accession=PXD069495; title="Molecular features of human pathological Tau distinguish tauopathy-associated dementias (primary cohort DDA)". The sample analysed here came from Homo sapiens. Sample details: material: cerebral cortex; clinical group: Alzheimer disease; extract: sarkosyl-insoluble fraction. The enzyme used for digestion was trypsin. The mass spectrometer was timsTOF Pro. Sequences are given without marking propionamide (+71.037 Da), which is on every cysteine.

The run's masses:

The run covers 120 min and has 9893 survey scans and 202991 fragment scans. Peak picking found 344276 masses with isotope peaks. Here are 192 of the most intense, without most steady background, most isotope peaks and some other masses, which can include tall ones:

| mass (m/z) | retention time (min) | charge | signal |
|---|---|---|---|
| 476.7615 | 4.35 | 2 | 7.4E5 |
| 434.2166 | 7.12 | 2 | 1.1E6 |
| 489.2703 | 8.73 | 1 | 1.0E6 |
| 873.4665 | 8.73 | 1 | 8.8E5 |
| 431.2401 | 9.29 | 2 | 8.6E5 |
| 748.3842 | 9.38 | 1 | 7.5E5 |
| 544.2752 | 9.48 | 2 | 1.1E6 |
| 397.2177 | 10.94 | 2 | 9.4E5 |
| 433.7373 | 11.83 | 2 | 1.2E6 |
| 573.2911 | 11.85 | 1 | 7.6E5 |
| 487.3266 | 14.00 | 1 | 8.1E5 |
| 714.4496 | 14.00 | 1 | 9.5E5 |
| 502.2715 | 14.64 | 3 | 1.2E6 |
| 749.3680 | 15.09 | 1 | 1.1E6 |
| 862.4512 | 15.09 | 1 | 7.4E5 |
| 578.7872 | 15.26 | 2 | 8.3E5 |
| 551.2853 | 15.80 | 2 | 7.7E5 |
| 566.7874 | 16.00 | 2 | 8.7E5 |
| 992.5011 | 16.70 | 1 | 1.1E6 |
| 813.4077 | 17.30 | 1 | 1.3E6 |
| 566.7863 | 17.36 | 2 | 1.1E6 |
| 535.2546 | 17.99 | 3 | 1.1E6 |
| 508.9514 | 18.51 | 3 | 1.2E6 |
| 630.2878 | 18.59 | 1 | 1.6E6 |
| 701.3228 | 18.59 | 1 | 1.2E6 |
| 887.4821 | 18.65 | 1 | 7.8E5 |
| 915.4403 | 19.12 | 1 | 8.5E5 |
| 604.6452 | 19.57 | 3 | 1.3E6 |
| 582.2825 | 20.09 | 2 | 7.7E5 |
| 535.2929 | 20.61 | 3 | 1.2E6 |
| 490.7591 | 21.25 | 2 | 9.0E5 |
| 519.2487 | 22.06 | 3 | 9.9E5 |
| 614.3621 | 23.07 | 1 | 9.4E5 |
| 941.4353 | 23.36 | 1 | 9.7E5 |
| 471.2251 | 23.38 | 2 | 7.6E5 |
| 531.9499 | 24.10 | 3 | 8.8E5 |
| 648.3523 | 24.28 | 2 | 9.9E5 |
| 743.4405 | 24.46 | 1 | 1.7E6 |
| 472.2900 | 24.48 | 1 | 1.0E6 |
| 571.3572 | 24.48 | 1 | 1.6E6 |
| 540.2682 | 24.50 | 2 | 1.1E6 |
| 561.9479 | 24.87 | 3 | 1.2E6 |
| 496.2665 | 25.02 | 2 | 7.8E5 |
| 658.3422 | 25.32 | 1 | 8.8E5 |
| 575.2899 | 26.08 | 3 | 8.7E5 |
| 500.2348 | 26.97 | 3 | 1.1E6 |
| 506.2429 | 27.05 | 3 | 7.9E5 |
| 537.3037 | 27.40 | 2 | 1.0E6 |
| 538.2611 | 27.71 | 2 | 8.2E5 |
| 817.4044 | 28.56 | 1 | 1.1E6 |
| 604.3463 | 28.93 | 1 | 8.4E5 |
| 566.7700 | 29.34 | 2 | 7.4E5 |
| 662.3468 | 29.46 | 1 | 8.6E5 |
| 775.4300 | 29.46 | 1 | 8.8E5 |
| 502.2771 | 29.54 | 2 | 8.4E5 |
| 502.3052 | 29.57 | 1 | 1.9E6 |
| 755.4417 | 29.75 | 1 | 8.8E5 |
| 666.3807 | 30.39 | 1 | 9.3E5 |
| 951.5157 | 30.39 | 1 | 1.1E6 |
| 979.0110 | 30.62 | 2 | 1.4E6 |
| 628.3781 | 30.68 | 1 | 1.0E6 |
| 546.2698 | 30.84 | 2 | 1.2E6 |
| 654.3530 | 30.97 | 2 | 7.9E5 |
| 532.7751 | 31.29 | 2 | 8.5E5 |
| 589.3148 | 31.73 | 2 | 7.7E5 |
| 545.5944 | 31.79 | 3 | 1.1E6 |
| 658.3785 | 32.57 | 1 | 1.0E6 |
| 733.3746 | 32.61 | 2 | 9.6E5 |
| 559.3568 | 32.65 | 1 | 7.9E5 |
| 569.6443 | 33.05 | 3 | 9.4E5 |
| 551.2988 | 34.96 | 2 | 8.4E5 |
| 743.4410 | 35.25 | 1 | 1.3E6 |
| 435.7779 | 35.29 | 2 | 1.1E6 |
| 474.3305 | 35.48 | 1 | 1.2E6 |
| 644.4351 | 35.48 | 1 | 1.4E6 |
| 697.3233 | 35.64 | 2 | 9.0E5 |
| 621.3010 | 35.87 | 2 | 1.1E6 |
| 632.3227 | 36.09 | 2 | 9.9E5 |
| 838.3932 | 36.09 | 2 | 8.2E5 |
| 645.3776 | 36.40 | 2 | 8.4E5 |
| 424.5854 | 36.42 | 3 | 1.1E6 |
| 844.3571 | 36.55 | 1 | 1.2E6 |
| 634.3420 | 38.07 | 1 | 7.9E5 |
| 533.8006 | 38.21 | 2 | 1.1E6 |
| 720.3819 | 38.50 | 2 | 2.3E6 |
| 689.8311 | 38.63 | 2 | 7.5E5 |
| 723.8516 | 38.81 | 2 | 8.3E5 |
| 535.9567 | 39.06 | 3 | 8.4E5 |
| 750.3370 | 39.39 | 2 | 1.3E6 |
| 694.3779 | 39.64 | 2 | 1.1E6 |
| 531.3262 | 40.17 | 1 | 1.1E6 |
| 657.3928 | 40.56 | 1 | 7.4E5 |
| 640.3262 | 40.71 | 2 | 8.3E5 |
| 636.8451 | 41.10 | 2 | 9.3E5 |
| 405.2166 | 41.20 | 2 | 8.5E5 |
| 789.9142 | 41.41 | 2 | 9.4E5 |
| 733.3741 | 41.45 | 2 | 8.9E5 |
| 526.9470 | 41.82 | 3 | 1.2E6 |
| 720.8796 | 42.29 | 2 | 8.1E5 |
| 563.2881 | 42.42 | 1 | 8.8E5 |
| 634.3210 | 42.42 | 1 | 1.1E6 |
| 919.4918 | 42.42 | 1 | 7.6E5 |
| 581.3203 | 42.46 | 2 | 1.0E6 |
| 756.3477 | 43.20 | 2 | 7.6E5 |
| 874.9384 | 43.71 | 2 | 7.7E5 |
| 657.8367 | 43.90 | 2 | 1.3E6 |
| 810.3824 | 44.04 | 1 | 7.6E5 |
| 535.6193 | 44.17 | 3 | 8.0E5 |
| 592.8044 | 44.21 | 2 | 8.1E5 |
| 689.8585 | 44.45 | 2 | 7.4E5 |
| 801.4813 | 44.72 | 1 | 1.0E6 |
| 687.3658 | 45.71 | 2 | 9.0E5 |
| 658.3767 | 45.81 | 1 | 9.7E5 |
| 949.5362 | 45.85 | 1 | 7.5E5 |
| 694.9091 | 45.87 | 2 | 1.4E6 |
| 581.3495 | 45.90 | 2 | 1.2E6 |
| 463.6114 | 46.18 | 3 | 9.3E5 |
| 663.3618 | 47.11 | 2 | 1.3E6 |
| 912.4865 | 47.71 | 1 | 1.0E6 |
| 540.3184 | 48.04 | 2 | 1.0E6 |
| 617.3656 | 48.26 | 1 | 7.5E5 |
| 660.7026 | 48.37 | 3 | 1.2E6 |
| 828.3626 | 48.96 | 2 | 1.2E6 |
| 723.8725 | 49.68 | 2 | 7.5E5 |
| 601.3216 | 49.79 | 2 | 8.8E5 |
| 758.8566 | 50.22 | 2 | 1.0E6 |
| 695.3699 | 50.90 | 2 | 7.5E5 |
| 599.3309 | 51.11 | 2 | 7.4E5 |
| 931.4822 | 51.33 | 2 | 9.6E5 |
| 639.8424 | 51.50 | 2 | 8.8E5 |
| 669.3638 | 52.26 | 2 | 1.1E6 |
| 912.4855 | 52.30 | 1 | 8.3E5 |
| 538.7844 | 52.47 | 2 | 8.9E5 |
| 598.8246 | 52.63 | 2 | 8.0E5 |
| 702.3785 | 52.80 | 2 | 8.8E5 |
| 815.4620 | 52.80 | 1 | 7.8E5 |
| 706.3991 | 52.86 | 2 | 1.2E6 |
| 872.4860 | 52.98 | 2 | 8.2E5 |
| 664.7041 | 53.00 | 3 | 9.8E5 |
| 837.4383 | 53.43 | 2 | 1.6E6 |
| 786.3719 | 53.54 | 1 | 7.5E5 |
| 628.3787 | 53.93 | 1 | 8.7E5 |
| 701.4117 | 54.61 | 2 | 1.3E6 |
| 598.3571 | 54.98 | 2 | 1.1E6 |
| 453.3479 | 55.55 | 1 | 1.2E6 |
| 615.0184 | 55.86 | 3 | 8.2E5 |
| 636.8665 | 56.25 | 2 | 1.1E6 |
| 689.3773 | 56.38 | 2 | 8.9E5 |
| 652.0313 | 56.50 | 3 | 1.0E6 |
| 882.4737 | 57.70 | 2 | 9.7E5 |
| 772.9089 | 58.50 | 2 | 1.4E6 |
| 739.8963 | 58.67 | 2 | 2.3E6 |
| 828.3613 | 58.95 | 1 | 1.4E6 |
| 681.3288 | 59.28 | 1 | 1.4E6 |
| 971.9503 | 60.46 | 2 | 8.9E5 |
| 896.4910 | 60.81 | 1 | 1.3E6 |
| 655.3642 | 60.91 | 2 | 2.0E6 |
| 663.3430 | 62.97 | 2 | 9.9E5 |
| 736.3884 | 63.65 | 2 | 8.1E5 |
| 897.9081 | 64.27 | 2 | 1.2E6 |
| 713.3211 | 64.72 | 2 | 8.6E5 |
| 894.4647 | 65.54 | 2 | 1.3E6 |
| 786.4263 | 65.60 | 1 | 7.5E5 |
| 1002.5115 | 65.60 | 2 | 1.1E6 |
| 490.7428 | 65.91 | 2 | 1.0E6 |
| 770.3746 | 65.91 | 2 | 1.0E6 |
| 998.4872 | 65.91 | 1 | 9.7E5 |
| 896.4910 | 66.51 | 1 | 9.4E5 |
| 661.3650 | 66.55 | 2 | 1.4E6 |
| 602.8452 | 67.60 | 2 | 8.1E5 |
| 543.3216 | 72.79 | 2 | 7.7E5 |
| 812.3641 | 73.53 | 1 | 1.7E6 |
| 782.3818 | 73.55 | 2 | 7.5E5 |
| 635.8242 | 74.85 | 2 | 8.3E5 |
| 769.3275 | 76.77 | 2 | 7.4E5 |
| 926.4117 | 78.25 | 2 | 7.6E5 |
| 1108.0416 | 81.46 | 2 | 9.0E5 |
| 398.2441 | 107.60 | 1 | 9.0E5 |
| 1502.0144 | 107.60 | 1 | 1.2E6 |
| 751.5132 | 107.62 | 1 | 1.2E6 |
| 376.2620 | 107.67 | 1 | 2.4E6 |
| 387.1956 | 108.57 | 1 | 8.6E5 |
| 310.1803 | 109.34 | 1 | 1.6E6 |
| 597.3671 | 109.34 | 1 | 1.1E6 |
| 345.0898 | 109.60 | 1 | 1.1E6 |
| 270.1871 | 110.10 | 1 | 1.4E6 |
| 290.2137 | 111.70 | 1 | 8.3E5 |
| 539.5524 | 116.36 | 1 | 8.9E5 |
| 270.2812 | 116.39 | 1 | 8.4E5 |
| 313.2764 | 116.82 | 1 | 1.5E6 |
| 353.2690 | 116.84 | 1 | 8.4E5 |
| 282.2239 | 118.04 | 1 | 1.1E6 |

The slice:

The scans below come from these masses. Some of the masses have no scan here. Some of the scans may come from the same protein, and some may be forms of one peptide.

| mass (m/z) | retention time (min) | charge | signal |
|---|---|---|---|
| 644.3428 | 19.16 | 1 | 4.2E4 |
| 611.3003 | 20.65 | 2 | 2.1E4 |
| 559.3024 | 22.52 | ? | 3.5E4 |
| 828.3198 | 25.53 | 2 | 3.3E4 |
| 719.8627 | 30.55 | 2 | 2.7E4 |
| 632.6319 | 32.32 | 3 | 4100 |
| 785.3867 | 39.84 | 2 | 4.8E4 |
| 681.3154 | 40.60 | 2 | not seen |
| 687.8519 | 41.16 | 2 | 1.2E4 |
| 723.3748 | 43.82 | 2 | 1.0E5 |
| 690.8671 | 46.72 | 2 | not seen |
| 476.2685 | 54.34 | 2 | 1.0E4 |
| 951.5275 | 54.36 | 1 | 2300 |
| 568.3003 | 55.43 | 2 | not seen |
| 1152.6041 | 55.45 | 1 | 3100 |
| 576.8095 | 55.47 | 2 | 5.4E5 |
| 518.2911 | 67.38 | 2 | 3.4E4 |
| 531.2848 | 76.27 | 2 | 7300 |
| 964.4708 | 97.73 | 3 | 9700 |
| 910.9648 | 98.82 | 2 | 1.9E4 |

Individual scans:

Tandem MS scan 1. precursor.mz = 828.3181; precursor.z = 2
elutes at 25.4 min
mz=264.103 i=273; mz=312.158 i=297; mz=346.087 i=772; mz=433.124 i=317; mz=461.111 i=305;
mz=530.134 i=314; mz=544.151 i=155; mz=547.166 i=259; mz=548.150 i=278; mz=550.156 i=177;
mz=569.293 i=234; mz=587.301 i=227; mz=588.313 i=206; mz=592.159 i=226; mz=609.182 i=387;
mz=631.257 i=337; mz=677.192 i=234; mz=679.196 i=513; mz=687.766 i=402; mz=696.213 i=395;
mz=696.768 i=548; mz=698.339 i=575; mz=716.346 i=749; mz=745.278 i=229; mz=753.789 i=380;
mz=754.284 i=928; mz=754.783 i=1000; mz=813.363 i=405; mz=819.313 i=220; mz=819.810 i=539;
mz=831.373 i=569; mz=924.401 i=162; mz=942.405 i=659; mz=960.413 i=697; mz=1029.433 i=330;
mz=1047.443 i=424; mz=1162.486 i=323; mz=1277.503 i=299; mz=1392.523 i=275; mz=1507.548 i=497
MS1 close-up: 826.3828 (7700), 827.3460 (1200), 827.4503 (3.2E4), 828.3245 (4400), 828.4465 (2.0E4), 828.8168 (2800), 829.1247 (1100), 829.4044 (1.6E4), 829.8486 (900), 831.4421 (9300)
Rank 1: ESLKEEDESDDDNM (confidence 0.99)
Peak annotations:
264.103 y2
312.158 b3-H2O
346.087 int. DDD
569.293 b5-H2O
587.301 b5
592.159 y5-NH3
609.182 y5
687.766 b12-H2O^2+
696.213 y6
696.768 b12^2+
698.339 b6-H2O
716.346 b6
745.278 b13-NH3^2+
753.789 b13^2+
754.783 y13-H2O^2+
813.363 b7-H2O
819.313 p-H2O^2+
819.810 p-NH3^2+
831.373 b7
942.405 b8-H2O
960.413 b8
1029.433 b9-H2O
1047.443 b9
1162.486 b10
1277.503 b11
1392.523 b12

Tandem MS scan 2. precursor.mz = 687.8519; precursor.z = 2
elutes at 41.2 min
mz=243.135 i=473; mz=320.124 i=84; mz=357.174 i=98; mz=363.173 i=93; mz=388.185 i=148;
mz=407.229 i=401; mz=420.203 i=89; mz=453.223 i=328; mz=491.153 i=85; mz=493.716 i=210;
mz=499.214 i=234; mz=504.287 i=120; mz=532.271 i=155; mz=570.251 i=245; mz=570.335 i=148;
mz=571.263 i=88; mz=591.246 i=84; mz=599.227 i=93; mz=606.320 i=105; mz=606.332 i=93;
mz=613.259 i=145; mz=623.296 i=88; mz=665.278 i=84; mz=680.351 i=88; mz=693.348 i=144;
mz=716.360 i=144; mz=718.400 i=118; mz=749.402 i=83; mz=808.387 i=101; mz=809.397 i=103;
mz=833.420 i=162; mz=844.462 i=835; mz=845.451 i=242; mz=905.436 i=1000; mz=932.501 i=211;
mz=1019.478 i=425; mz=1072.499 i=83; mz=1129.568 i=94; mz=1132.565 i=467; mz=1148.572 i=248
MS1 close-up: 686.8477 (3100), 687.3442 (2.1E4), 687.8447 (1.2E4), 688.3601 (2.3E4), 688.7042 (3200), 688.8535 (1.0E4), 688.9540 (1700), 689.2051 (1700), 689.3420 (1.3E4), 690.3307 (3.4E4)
Rank 1: IEINPDSAQPYK (confidence 0.99)
Peak annotations:
243.135 b2
407.229 y3
453.223 y8^2+
499.214 int. PDSAQ
606.320 y5
808.387 y7
809.397 y7 M+1
905.436 y8
1019.478 y9
1132.565 y10

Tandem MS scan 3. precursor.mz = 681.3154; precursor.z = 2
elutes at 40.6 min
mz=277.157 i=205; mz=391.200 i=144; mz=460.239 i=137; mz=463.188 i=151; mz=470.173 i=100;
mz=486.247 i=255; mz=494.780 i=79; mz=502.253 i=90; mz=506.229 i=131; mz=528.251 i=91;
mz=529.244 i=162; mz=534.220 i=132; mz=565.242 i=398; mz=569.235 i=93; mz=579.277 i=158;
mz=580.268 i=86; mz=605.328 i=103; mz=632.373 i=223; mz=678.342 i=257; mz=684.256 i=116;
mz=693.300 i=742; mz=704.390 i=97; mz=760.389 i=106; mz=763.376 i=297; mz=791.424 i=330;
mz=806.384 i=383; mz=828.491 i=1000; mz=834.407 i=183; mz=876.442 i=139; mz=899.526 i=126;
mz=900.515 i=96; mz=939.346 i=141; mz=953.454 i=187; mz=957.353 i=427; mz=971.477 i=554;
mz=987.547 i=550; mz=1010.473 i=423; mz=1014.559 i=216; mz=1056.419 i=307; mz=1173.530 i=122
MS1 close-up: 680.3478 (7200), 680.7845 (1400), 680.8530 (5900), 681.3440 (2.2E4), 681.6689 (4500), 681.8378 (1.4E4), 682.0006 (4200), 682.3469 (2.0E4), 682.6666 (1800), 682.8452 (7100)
Rank 1: TSYGFIQCSER (confidence 0.99)
Peak annotations:
565.242 y4
693.300 y5
806.384 y6
953.454 y7
1010.473 y8
1173.530 y9

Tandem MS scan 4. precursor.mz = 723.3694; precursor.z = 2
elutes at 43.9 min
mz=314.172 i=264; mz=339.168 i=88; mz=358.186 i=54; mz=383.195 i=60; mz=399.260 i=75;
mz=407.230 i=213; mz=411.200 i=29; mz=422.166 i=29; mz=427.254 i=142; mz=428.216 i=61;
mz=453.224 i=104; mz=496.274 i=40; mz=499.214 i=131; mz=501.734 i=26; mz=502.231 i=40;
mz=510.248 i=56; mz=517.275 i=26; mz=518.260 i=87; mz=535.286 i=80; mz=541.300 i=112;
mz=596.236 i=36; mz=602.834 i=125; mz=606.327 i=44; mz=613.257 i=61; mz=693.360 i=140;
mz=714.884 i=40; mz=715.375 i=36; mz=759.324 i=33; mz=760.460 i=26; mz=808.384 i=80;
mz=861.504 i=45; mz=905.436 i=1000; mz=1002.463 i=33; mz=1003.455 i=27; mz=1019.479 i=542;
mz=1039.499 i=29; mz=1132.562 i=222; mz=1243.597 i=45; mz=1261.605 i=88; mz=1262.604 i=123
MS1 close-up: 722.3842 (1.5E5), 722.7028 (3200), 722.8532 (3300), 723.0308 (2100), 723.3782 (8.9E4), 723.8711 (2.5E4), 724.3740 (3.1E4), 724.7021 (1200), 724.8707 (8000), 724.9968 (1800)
Against scan 2, the neutral mass is about 71.04 Da heavier. The peaks in common include that scan's y3, y5, y7, y8, y8^2+, y9 and y10. Moved by the same mass: scan 2's b2 to 314.172 (b3 here).
Rank 1: AIEINPDSAQPYK (confidence 0.99)
Peak annotations:
314.172 b3
399.260 a4
407.230 y3
427.254 b4
453.224 y8^2+
499.214 int. PDSAQ
501.734 y9-NH3^2+
510.248 y9^2+
517.275 y4-H2O
518.260 y4-NH3
535.286 y4
541.300 b5
606.327 y5
693.360 y6
808.384 y7
905.436 y8
1002.463 y9-NH3
1019.479 y9
1039.499 b10
1132.562 y10
1243.597 y11-H2O
1261.605 y11
1262.604 y11 M+1

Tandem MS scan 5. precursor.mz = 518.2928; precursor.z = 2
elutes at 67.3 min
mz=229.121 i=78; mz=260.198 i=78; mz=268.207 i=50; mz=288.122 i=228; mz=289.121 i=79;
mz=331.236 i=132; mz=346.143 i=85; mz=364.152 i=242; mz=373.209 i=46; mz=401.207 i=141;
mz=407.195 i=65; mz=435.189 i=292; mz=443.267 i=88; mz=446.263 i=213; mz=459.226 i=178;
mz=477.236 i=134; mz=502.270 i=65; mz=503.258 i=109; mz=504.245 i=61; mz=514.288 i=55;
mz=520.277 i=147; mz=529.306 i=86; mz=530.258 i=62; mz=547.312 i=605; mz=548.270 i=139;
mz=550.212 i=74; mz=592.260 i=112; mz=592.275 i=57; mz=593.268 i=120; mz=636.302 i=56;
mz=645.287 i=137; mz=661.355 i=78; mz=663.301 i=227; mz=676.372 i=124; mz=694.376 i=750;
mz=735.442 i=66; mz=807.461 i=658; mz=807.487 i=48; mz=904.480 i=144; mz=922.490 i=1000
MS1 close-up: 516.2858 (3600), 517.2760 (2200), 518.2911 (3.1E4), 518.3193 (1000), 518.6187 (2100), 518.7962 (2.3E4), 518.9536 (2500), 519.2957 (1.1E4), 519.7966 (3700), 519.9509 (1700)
Rank 1: IDLFTDAIK (confidence 0.99)
Peak annotations:
229.121 b2
260.198 y2
288.122 int. TDA
331.236 y3
346.143 int. FTD-H2O
364.152 int. FTD
401.207 int. TDAI
435.189 int. FTDA
446.263 y4
477.236 int. DLFT
529.306 y5-H2O
547.312 y5
676.372 y6-H2O
694.376 y6
807.461 y7
904.480 y8-H2O
922.490 y8

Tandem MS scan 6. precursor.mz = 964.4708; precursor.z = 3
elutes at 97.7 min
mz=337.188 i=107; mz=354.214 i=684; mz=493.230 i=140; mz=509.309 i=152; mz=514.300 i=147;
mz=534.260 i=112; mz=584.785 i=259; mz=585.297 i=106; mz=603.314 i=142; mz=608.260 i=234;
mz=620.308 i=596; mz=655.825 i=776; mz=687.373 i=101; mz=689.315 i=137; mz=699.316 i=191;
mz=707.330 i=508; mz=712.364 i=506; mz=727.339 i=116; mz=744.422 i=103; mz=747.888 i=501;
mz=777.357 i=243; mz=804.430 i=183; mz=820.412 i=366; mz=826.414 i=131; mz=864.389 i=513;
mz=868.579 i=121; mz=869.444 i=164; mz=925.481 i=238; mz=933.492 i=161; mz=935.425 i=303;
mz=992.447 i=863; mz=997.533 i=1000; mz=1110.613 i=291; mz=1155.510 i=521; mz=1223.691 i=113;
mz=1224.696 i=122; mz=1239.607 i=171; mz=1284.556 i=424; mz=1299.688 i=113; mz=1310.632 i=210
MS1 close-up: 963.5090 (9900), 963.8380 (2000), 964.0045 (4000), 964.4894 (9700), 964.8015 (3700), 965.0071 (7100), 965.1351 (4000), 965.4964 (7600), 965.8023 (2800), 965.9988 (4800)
Rank 1: ILGPGAGEMVNEAALALEYGASCEDIAR (confidence 0.90)
Peak annotations:
509.309 b6
585.297 y5-H2O
603.314 y5
699.316 y12^2+
777.357 y6
826.414 b9
864.389 y7
925.481 b10
935.425 y8
992.447 y9
1155.510 y10
1239.607 b13
1284.556 y11
1310.632 b14

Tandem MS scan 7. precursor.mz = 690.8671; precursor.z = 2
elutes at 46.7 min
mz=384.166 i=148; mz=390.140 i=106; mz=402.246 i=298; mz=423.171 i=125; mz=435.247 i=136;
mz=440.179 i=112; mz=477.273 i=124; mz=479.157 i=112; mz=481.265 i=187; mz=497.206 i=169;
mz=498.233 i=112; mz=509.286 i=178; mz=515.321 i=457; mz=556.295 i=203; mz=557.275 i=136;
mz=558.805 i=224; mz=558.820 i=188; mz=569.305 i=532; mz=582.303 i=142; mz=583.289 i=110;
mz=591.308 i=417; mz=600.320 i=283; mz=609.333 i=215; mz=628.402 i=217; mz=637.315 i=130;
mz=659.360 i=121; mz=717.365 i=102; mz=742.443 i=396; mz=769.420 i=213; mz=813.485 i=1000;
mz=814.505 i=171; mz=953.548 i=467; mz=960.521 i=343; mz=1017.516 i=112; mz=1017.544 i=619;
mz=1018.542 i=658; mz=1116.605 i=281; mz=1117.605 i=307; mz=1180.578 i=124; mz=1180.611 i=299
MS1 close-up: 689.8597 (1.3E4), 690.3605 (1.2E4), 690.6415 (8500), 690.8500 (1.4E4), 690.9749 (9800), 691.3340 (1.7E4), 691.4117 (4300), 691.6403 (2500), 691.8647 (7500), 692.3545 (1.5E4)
Rank 1: VTYGM[Oxidation]ANLLTGPK (confidence 0.99)
Peak annotations:
515.321 y5
628.402 y6
742.443 y7
813.485 y8
953.548 y10-CH4SO
960.521 y9
1017.544 y10
1018.542 y10 M+1
1116.605 y11-CH4SO
1117.605 y11-CH4SO M+1
1180.611 y11

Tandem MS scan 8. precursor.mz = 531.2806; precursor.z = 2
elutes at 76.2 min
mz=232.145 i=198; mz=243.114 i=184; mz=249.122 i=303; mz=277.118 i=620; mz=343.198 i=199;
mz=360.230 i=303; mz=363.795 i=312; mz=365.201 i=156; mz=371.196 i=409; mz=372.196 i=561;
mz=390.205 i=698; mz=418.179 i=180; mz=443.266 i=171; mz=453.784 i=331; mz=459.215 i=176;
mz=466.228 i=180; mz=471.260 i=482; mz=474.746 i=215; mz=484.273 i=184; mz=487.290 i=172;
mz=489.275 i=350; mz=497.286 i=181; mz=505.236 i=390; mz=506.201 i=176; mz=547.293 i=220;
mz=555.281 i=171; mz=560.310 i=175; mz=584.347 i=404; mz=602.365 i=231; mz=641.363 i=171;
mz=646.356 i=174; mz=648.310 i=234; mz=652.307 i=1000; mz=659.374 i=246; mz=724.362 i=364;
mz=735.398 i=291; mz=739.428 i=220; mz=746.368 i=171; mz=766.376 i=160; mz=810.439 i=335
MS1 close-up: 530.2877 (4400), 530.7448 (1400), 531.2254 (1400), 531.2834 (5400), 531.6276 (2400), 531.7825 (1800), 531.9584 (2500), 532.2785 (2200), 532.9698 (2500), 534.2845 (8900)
Rank 1: EFLVLGEAPS (confidence 0.98)
Peak annotations:
249.122 a2
277.118 b2
360.230 int. FLV
371.196 int. LGEA
372.196 b3-H2O
390.205 b3
471.260 b4-H2O
489.275 b4
555.281 y6-H2O
584.347 b5-H2O
602.365 b5
641.363 b6-H2O
659.374 b6

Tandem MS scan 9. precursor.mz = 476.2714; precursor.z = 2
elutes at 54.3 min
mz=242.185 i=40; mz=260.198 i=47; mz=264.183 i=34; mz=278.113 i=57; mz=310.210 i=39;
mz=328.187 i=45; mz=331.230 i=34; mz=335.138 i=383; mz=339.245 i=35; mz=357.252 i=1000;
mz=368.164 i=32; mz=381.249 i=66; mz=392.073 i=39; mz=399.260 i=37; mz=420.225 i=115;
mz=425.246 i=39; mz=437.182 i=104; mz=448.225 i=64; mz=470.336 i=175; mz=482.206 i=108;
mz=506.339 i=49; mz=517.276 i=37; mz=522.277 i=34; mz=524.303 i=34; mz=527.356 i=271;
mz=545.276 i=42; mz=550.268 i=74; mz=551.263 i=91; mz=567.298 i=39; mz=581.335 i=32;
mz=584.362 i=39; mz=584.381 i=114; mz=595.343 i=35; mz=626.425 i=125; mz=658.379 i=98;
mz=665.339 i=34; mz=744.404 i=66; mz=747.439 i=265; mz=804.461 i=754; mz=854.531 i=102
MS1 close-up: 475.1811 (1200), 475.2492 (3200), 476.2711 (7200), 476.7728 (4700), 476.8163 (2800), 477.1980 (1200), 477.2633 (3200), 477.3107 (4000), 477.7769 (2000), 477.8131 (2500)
Rank 1: FGYNIPLK (confidence 0.99)
Peak annotations:
242.185 y2-H2O
260.198 y2
278.113 int. YN
335.138 int. GYN
357.252 y3
368.164 b3
470.336 y4
482.206 b4
584.381 y5
747.439 y6
804.461 y7

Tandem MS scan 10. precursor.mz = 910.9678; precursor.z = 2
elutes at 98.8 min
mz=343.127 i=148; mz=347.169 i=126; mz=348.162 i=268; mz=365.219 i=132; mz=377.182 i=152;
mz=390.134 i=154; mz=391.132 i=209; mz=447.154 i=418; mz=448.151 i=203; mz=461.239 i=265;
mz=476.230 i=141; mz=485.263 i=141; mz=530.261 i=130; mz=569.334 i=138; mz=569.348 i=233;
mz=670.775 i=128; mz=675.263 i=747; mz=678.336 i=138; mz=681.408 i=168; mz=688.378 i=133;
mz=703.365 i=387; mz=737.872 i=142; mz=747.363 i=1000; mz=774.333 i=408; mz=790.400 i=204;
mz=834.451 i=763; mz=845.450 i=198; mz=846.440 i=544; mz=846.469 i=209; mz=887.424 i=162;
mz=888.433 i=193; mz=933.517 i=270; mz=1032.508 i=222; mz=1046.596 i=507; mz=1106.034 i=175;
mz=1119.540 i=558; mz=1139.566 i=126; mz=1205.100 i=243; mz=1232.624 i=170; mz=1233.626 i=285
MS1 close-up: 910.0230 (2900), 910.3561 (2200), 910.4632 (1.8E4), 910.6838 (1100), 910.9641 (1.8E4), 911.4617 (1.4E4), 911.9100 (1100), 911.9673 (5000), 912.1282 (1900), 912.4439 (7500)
Rank 1: AFELELSWVGELTNGR (confidence 0.90)
Peak annotations:
348.162 b3
461.239 b4
703.365 b6
790.400 b7
845.450 y8

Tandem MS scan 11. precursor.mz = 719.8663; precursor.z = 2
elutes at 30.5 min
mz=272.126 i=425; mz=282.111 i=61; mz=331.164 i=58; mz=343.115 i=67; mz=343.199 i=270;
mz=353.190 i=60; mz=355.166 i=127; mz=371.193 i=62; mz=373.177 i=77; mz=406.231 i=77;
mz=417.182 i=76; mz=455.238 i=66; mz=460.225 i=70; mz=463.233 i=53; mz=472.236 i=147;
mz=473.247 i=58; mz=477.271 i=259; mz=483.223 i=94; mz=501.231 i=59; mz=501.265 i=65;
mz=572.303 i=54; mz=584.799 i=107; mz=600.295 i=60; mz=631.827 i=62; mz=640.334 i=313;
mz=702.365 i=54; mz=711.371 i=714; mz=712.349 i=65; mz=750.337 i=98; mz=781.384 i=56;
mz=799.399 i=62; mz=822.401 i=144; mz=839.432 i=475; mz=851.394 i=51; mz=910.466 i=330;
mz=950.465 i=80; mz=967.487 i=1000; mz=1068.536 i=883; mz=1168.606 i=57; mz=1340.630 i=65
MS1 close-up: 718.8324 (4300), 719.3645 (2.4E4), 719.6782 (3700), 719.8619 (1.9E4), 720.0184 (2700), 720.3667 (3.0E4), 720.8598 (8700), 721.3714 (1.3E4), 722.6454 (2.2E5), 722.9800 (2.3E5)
Rank 1: VGDVTGAQAYASTAK (confidence 0.99)
Peak annotations:
272.126 b3
331.164 int. ASTA
343.199 a4
371.193 b4
406.231 y4
472.236 b5
477.271 y5
572.303 a7
600.295 b7
640.334 y6
711.371 y7
781.384 b9-H2O
799.399 b9
822.401 y8-NH3
839.432 y8
910.466 y9
950.465 y10-NH3
967.487 y10
1068.536 y11

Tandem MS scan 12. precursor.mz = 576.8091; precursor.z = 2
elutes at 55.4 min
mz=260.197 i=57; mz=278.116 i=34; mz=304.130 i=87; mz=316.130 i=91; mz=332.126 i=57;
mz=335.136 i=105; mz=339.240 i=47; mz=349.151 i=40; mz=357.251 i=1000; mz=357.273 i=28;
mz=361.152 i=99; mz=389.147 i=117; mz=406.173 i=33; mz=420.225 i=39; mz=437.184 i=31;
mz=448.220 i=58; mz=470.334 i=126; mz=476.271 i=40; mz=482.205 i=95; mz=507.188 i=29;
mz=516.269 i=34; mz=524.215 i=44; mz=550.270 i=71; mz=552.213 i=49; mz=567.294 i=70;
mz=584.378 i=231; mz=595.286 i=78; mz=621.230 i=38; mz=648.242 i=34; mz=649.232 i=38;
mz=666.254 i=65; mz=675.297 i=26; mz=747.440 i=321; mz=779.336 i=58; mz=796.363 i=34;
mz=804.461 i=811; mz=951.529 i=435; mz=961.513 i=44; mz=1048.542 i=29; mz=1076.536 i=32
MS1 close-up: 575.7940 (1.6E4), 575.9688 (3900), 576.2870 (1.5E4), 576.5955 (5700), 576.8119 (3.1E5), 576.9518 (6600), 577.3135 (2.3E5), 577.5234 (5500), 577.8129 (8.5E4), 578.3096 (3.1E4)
Against scan 9, the neutral mass is about 201.08 Da heavier. Shared peaks include scan 9's y2, y3, y4, y5, y6 and y7.
Rank 1: SNFGYNIPLK (confidence 0.99)
Peak annotations:
260.197 y2
278.116 int. YN
332.126 b3-NH3
335.136 int. GYN
339.240 y3-H2O
349.151 b3
357.251 y3
389.147 b4-NH3
406.173 b4
448.220 int. GYNI
470.334 y4
476.271 y8^2+
482.205 int. NFGY
552.213 b5-NH3
584.378 y5
666.254 b6-NH3
747.440 y6
779.336 b7-NH3
796.363 b7
804.461 y7
951.529 y8
1048.542 y9-NH3

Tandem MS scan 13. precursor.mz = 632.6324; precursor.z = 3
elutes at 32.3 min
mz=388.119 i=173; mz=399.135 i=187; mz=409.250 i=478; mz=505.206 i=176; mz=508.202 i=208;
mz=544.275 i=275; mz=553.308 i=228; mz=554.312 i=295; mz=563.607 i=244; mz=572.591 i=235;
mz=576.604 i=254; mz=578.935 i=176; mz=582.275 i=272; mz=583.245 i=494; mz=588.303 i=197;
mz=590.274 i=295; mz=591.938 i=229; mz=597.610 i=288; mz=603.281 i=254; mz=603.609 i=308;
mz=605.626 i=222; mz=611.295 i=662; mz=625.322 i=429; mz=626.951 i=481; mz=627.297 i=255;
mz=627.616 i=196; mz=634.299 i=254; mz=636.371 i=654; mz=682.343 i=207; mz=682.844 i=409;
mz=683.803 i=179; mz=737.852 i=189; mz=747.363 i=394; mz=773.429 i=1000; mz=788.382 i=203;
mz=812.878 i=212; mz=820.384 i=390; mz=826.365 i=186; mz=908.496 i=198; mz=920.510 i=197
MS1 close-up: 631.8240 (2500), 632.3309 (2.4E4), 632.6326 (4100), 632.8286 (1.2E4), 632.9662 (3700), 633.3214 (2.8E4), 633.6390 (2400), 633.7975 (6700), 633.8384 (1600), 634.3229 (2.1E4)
Rank 1: AGQM[Oxidation]ENTNNFHNLYVK (confidence 0.90)
Peak annotations:
409.250 y3
583.245 b6-CH4SO
611.295 p-CH4SO^3+
625.322 y10^2+
626.951 p-NH3^3+
636.371 y5
682.343 y11^2+
737.852 y12-H2O^2+
773.429 y6
788.382 y13-CH4SO^2+
820.384 y13^2+
920.510 y7

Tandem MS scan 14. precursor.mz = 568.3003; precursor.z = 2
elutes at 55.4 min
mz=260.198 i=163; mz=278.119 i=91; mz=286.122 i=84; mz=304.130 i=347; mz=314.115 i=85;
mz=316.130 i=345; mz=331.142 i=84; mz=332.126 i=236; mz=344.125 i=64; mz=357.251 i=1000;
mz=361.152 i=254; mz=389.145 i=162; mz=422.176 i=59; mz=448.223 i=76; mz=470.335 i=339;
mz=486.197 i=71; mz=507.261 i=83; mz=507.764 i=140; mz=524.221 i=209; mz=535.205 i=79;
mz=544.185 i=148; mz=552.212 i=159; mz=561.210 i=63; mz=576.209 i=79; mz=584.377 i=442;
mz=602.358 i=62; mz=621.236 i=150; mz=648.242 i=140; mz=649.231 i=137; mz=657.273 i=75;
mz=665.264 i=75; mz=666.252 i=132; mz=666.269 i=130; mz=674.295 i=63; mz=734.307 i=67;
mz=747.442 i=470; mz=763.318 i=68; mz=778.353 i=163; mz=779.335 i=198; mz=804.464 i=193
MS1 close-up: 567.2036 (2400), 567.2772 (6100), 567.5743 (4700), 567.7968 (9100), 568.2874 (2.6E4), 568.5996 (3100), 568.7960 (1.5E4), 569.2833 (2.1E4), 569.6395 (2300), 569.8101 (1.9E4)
Against scan 12, the neutral mass is about 17.02 Da lighter. The peaks in common include that scan's y2, y3, y4, y5, y6 and y7. Shifted by that mass: that scan's b3 to 332.126, b4 to 389.145, b7 to 779.335.
Rank 1: SN[Ammonia-loss]FGYNIPLK (confidence 0.70)
Peak annotations:
260.198 y2
304.130 a3
314.115 b3-H2O
332.126 b3
357.251 y3
361.152 a4
389.145 b4
448.223 int. GYNI
470.335 y4
552.212 b5
584.377 y5
648.242 b6-H2O
649.231 b6-NH3
666.252 b6
747.442 y6
779.335 b7
804.464 y7

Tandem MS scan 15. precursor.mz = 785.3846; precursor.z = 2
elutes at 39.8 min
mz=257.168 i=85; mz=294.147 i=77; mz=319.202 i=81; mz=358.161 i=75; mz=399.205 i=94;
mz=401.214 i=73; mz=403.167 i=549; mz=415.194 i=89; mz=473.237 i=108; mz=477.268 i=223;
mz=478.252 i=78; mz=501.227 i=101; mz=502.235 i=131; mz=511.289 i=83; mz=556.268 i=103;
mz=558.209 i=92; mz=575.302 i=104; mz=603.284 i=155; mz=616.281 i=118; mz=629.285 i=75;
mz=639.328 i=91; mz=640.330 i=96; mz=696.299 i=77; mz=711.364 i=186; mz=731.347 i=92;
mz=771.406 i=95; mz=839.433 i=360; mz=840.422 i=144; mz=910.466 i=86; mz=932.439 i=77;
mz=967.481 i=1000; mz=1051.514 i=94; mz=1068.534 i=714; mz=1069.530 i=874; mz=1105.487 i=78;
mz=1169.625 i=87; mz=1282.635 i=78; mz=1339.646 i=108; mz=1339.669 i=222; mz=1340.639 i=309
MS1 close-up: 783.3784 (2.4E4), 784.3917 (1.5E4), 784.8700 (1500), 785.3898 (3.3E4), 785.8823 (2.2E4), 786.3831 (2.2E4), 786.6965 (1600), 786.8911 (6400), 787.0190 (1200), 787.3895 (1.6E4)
Compared with scan 11, the neutral mass is about 131.04 Da heavier. Recurring here: scan 11's y5, y6, y7, y8, y9, y10 and y11. Moved by the same mass: that scan's b3 to 403.167 (b4 here), b4 to 502.235 (b5 here), b5 to 603.284 (b6 here), b7 to 731.347 (b8 here).
Rank 1: MVGDVTGAQAYASTAK (confidence 0.99)
Peak annotations:
319.202 y3
403.167 b4
477.268 y5
502.235 b5
575.302 y12-H2O^2+
603.284 b6
640.330 y6
711.364 y7
731.347 b8
839.433 y8
910.466 y9
967.481 y10
1051.514 y11-NH3
1068.534 y11
1069.530 y11 M+1
1282.635 y13
1339.646 y14

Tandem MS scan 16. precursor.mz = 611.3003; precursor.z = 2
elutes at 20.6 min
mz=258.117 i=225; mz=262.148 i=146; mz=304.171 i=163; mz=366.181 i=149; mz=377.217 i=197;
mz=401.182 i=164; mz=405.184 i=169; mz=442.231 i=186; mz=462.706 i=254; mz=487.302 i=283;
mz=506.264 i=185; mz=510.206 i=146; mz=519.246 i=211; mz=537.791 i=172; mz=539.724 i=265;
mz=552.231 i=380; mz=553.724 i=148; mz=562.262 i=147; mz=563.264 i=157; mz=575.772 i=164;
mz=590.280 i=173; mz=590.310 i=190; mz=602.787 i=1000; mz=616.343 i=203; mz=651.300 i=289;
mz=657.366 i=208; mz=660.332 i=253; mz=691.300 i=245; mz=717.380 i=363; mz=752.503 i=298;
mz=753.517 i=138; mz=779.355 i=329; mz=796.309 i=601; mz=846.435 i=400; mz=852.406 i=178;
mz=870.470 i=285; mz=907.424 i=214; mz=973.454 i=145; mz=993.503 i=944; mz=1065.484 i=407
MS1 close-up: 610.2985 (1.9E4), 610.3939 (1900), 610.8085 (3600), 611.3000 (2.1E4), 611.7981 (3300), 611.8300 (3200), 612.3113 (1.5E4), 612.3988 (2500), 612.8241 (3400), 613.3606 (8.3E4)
Rank 1: RFEEELNER (confidence 0.90)
Peak annotations:
401.182 y3-NH3
562.262 b4
602.787 p-NH3^2+
660.332 y5
691.300 b5
1065.484 y8
Looks chimeric with: ALEQQVEEM[Oxidation]K, charge 2, m/z 610.80; its peaks: b4 442.231, y4 552.231, y5 651.300, y6 779.355, y7 907.424

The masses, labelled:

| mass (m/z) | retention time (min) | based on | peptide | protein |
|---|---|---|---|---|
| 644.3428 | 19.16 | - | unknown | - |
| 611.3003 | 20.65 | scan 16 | RFEEELNER | ADCY2 |
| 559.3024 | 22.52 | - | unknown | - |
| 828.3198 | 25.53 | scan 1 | ESLKEEDESDDDNM | PSMA3 |
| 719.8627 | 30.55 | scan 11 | VGDVTGAQAYASTAK | IFITM2 (or a close relative) |
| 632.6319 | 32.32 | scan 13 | AGQM[Oxidation]ENTNNFHNLYVK | ADCY2 |
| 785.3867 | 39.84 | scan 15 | MVGDVTGAQAYASTAK | IFITM2 (or a close relative) |
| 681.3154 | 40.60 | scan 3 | TSYGFIQCSER | CSDE1 |
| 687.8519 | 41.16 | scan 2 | IEINPDSAQPYK | ST13 (or a close relative) |
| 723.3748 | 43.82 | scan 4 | AIEINPDSAQPYK | ST13 (or a close relative) |
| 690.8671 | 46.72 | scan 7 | VTYGM[Oxidation]ANLLTGPK | VAT1 |
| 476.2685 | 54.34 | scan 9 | FGYNIPLK | PSMA3 |
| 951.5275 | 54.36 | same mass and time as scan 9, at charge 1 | FGYNIPLK | PSMA3 |
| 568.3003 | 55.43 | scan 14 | SN[Ammonia-loss]FGYNIPLK (uncertain) | PSMA3, if the peptide is right |
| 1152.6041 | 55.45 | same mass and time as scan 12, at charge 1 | SNFGYNIPLK | PSMA3 |
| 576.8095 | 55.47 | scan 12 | SNFGYNIPLK | PSMA3 |
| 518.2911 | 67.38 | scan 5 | IDLFTDAIK | ST13 (or a close relative) |
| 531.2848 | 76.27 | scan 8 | EFLVLGEAPS | NCKIPSD |
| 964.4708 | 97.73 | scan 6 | ILGPGAGEMVNEAALALEYGASCEDIAR | DLD |
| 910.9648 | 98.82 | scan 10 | AFELELSWVGELTNGR | PSMA3 |

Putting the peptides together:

- Scans 1, 9, 10 and 12: 4 peptides of Proteasome subunit alpha type-3 (PSMA3, P25788). These scans cover residues 101-110, 209-224 and 242-255 of its 255 residues. Scan 14 may belong here too.
- Scans 2, 4 and 5: 3 peptides of Hsc70-interacting protein (ST13, P50502). These scans cover residues 134-142 and 174-186 of its 369 residues. Each could also come from a close relative.
- Scans 11 and 15: 2 peptides of Interferon-induced transmembrane protein 2 (IFITM2, Q01629). These scans cover residues 88-103 of its 132 residues. Each could also come from a close relative.
- Scans 13 and 16: 2 peptides of Adenylate cyclase type 2 (ADCY2, Q08462). These scans cover residues 269-284 and 548-556 of its 1091 residues.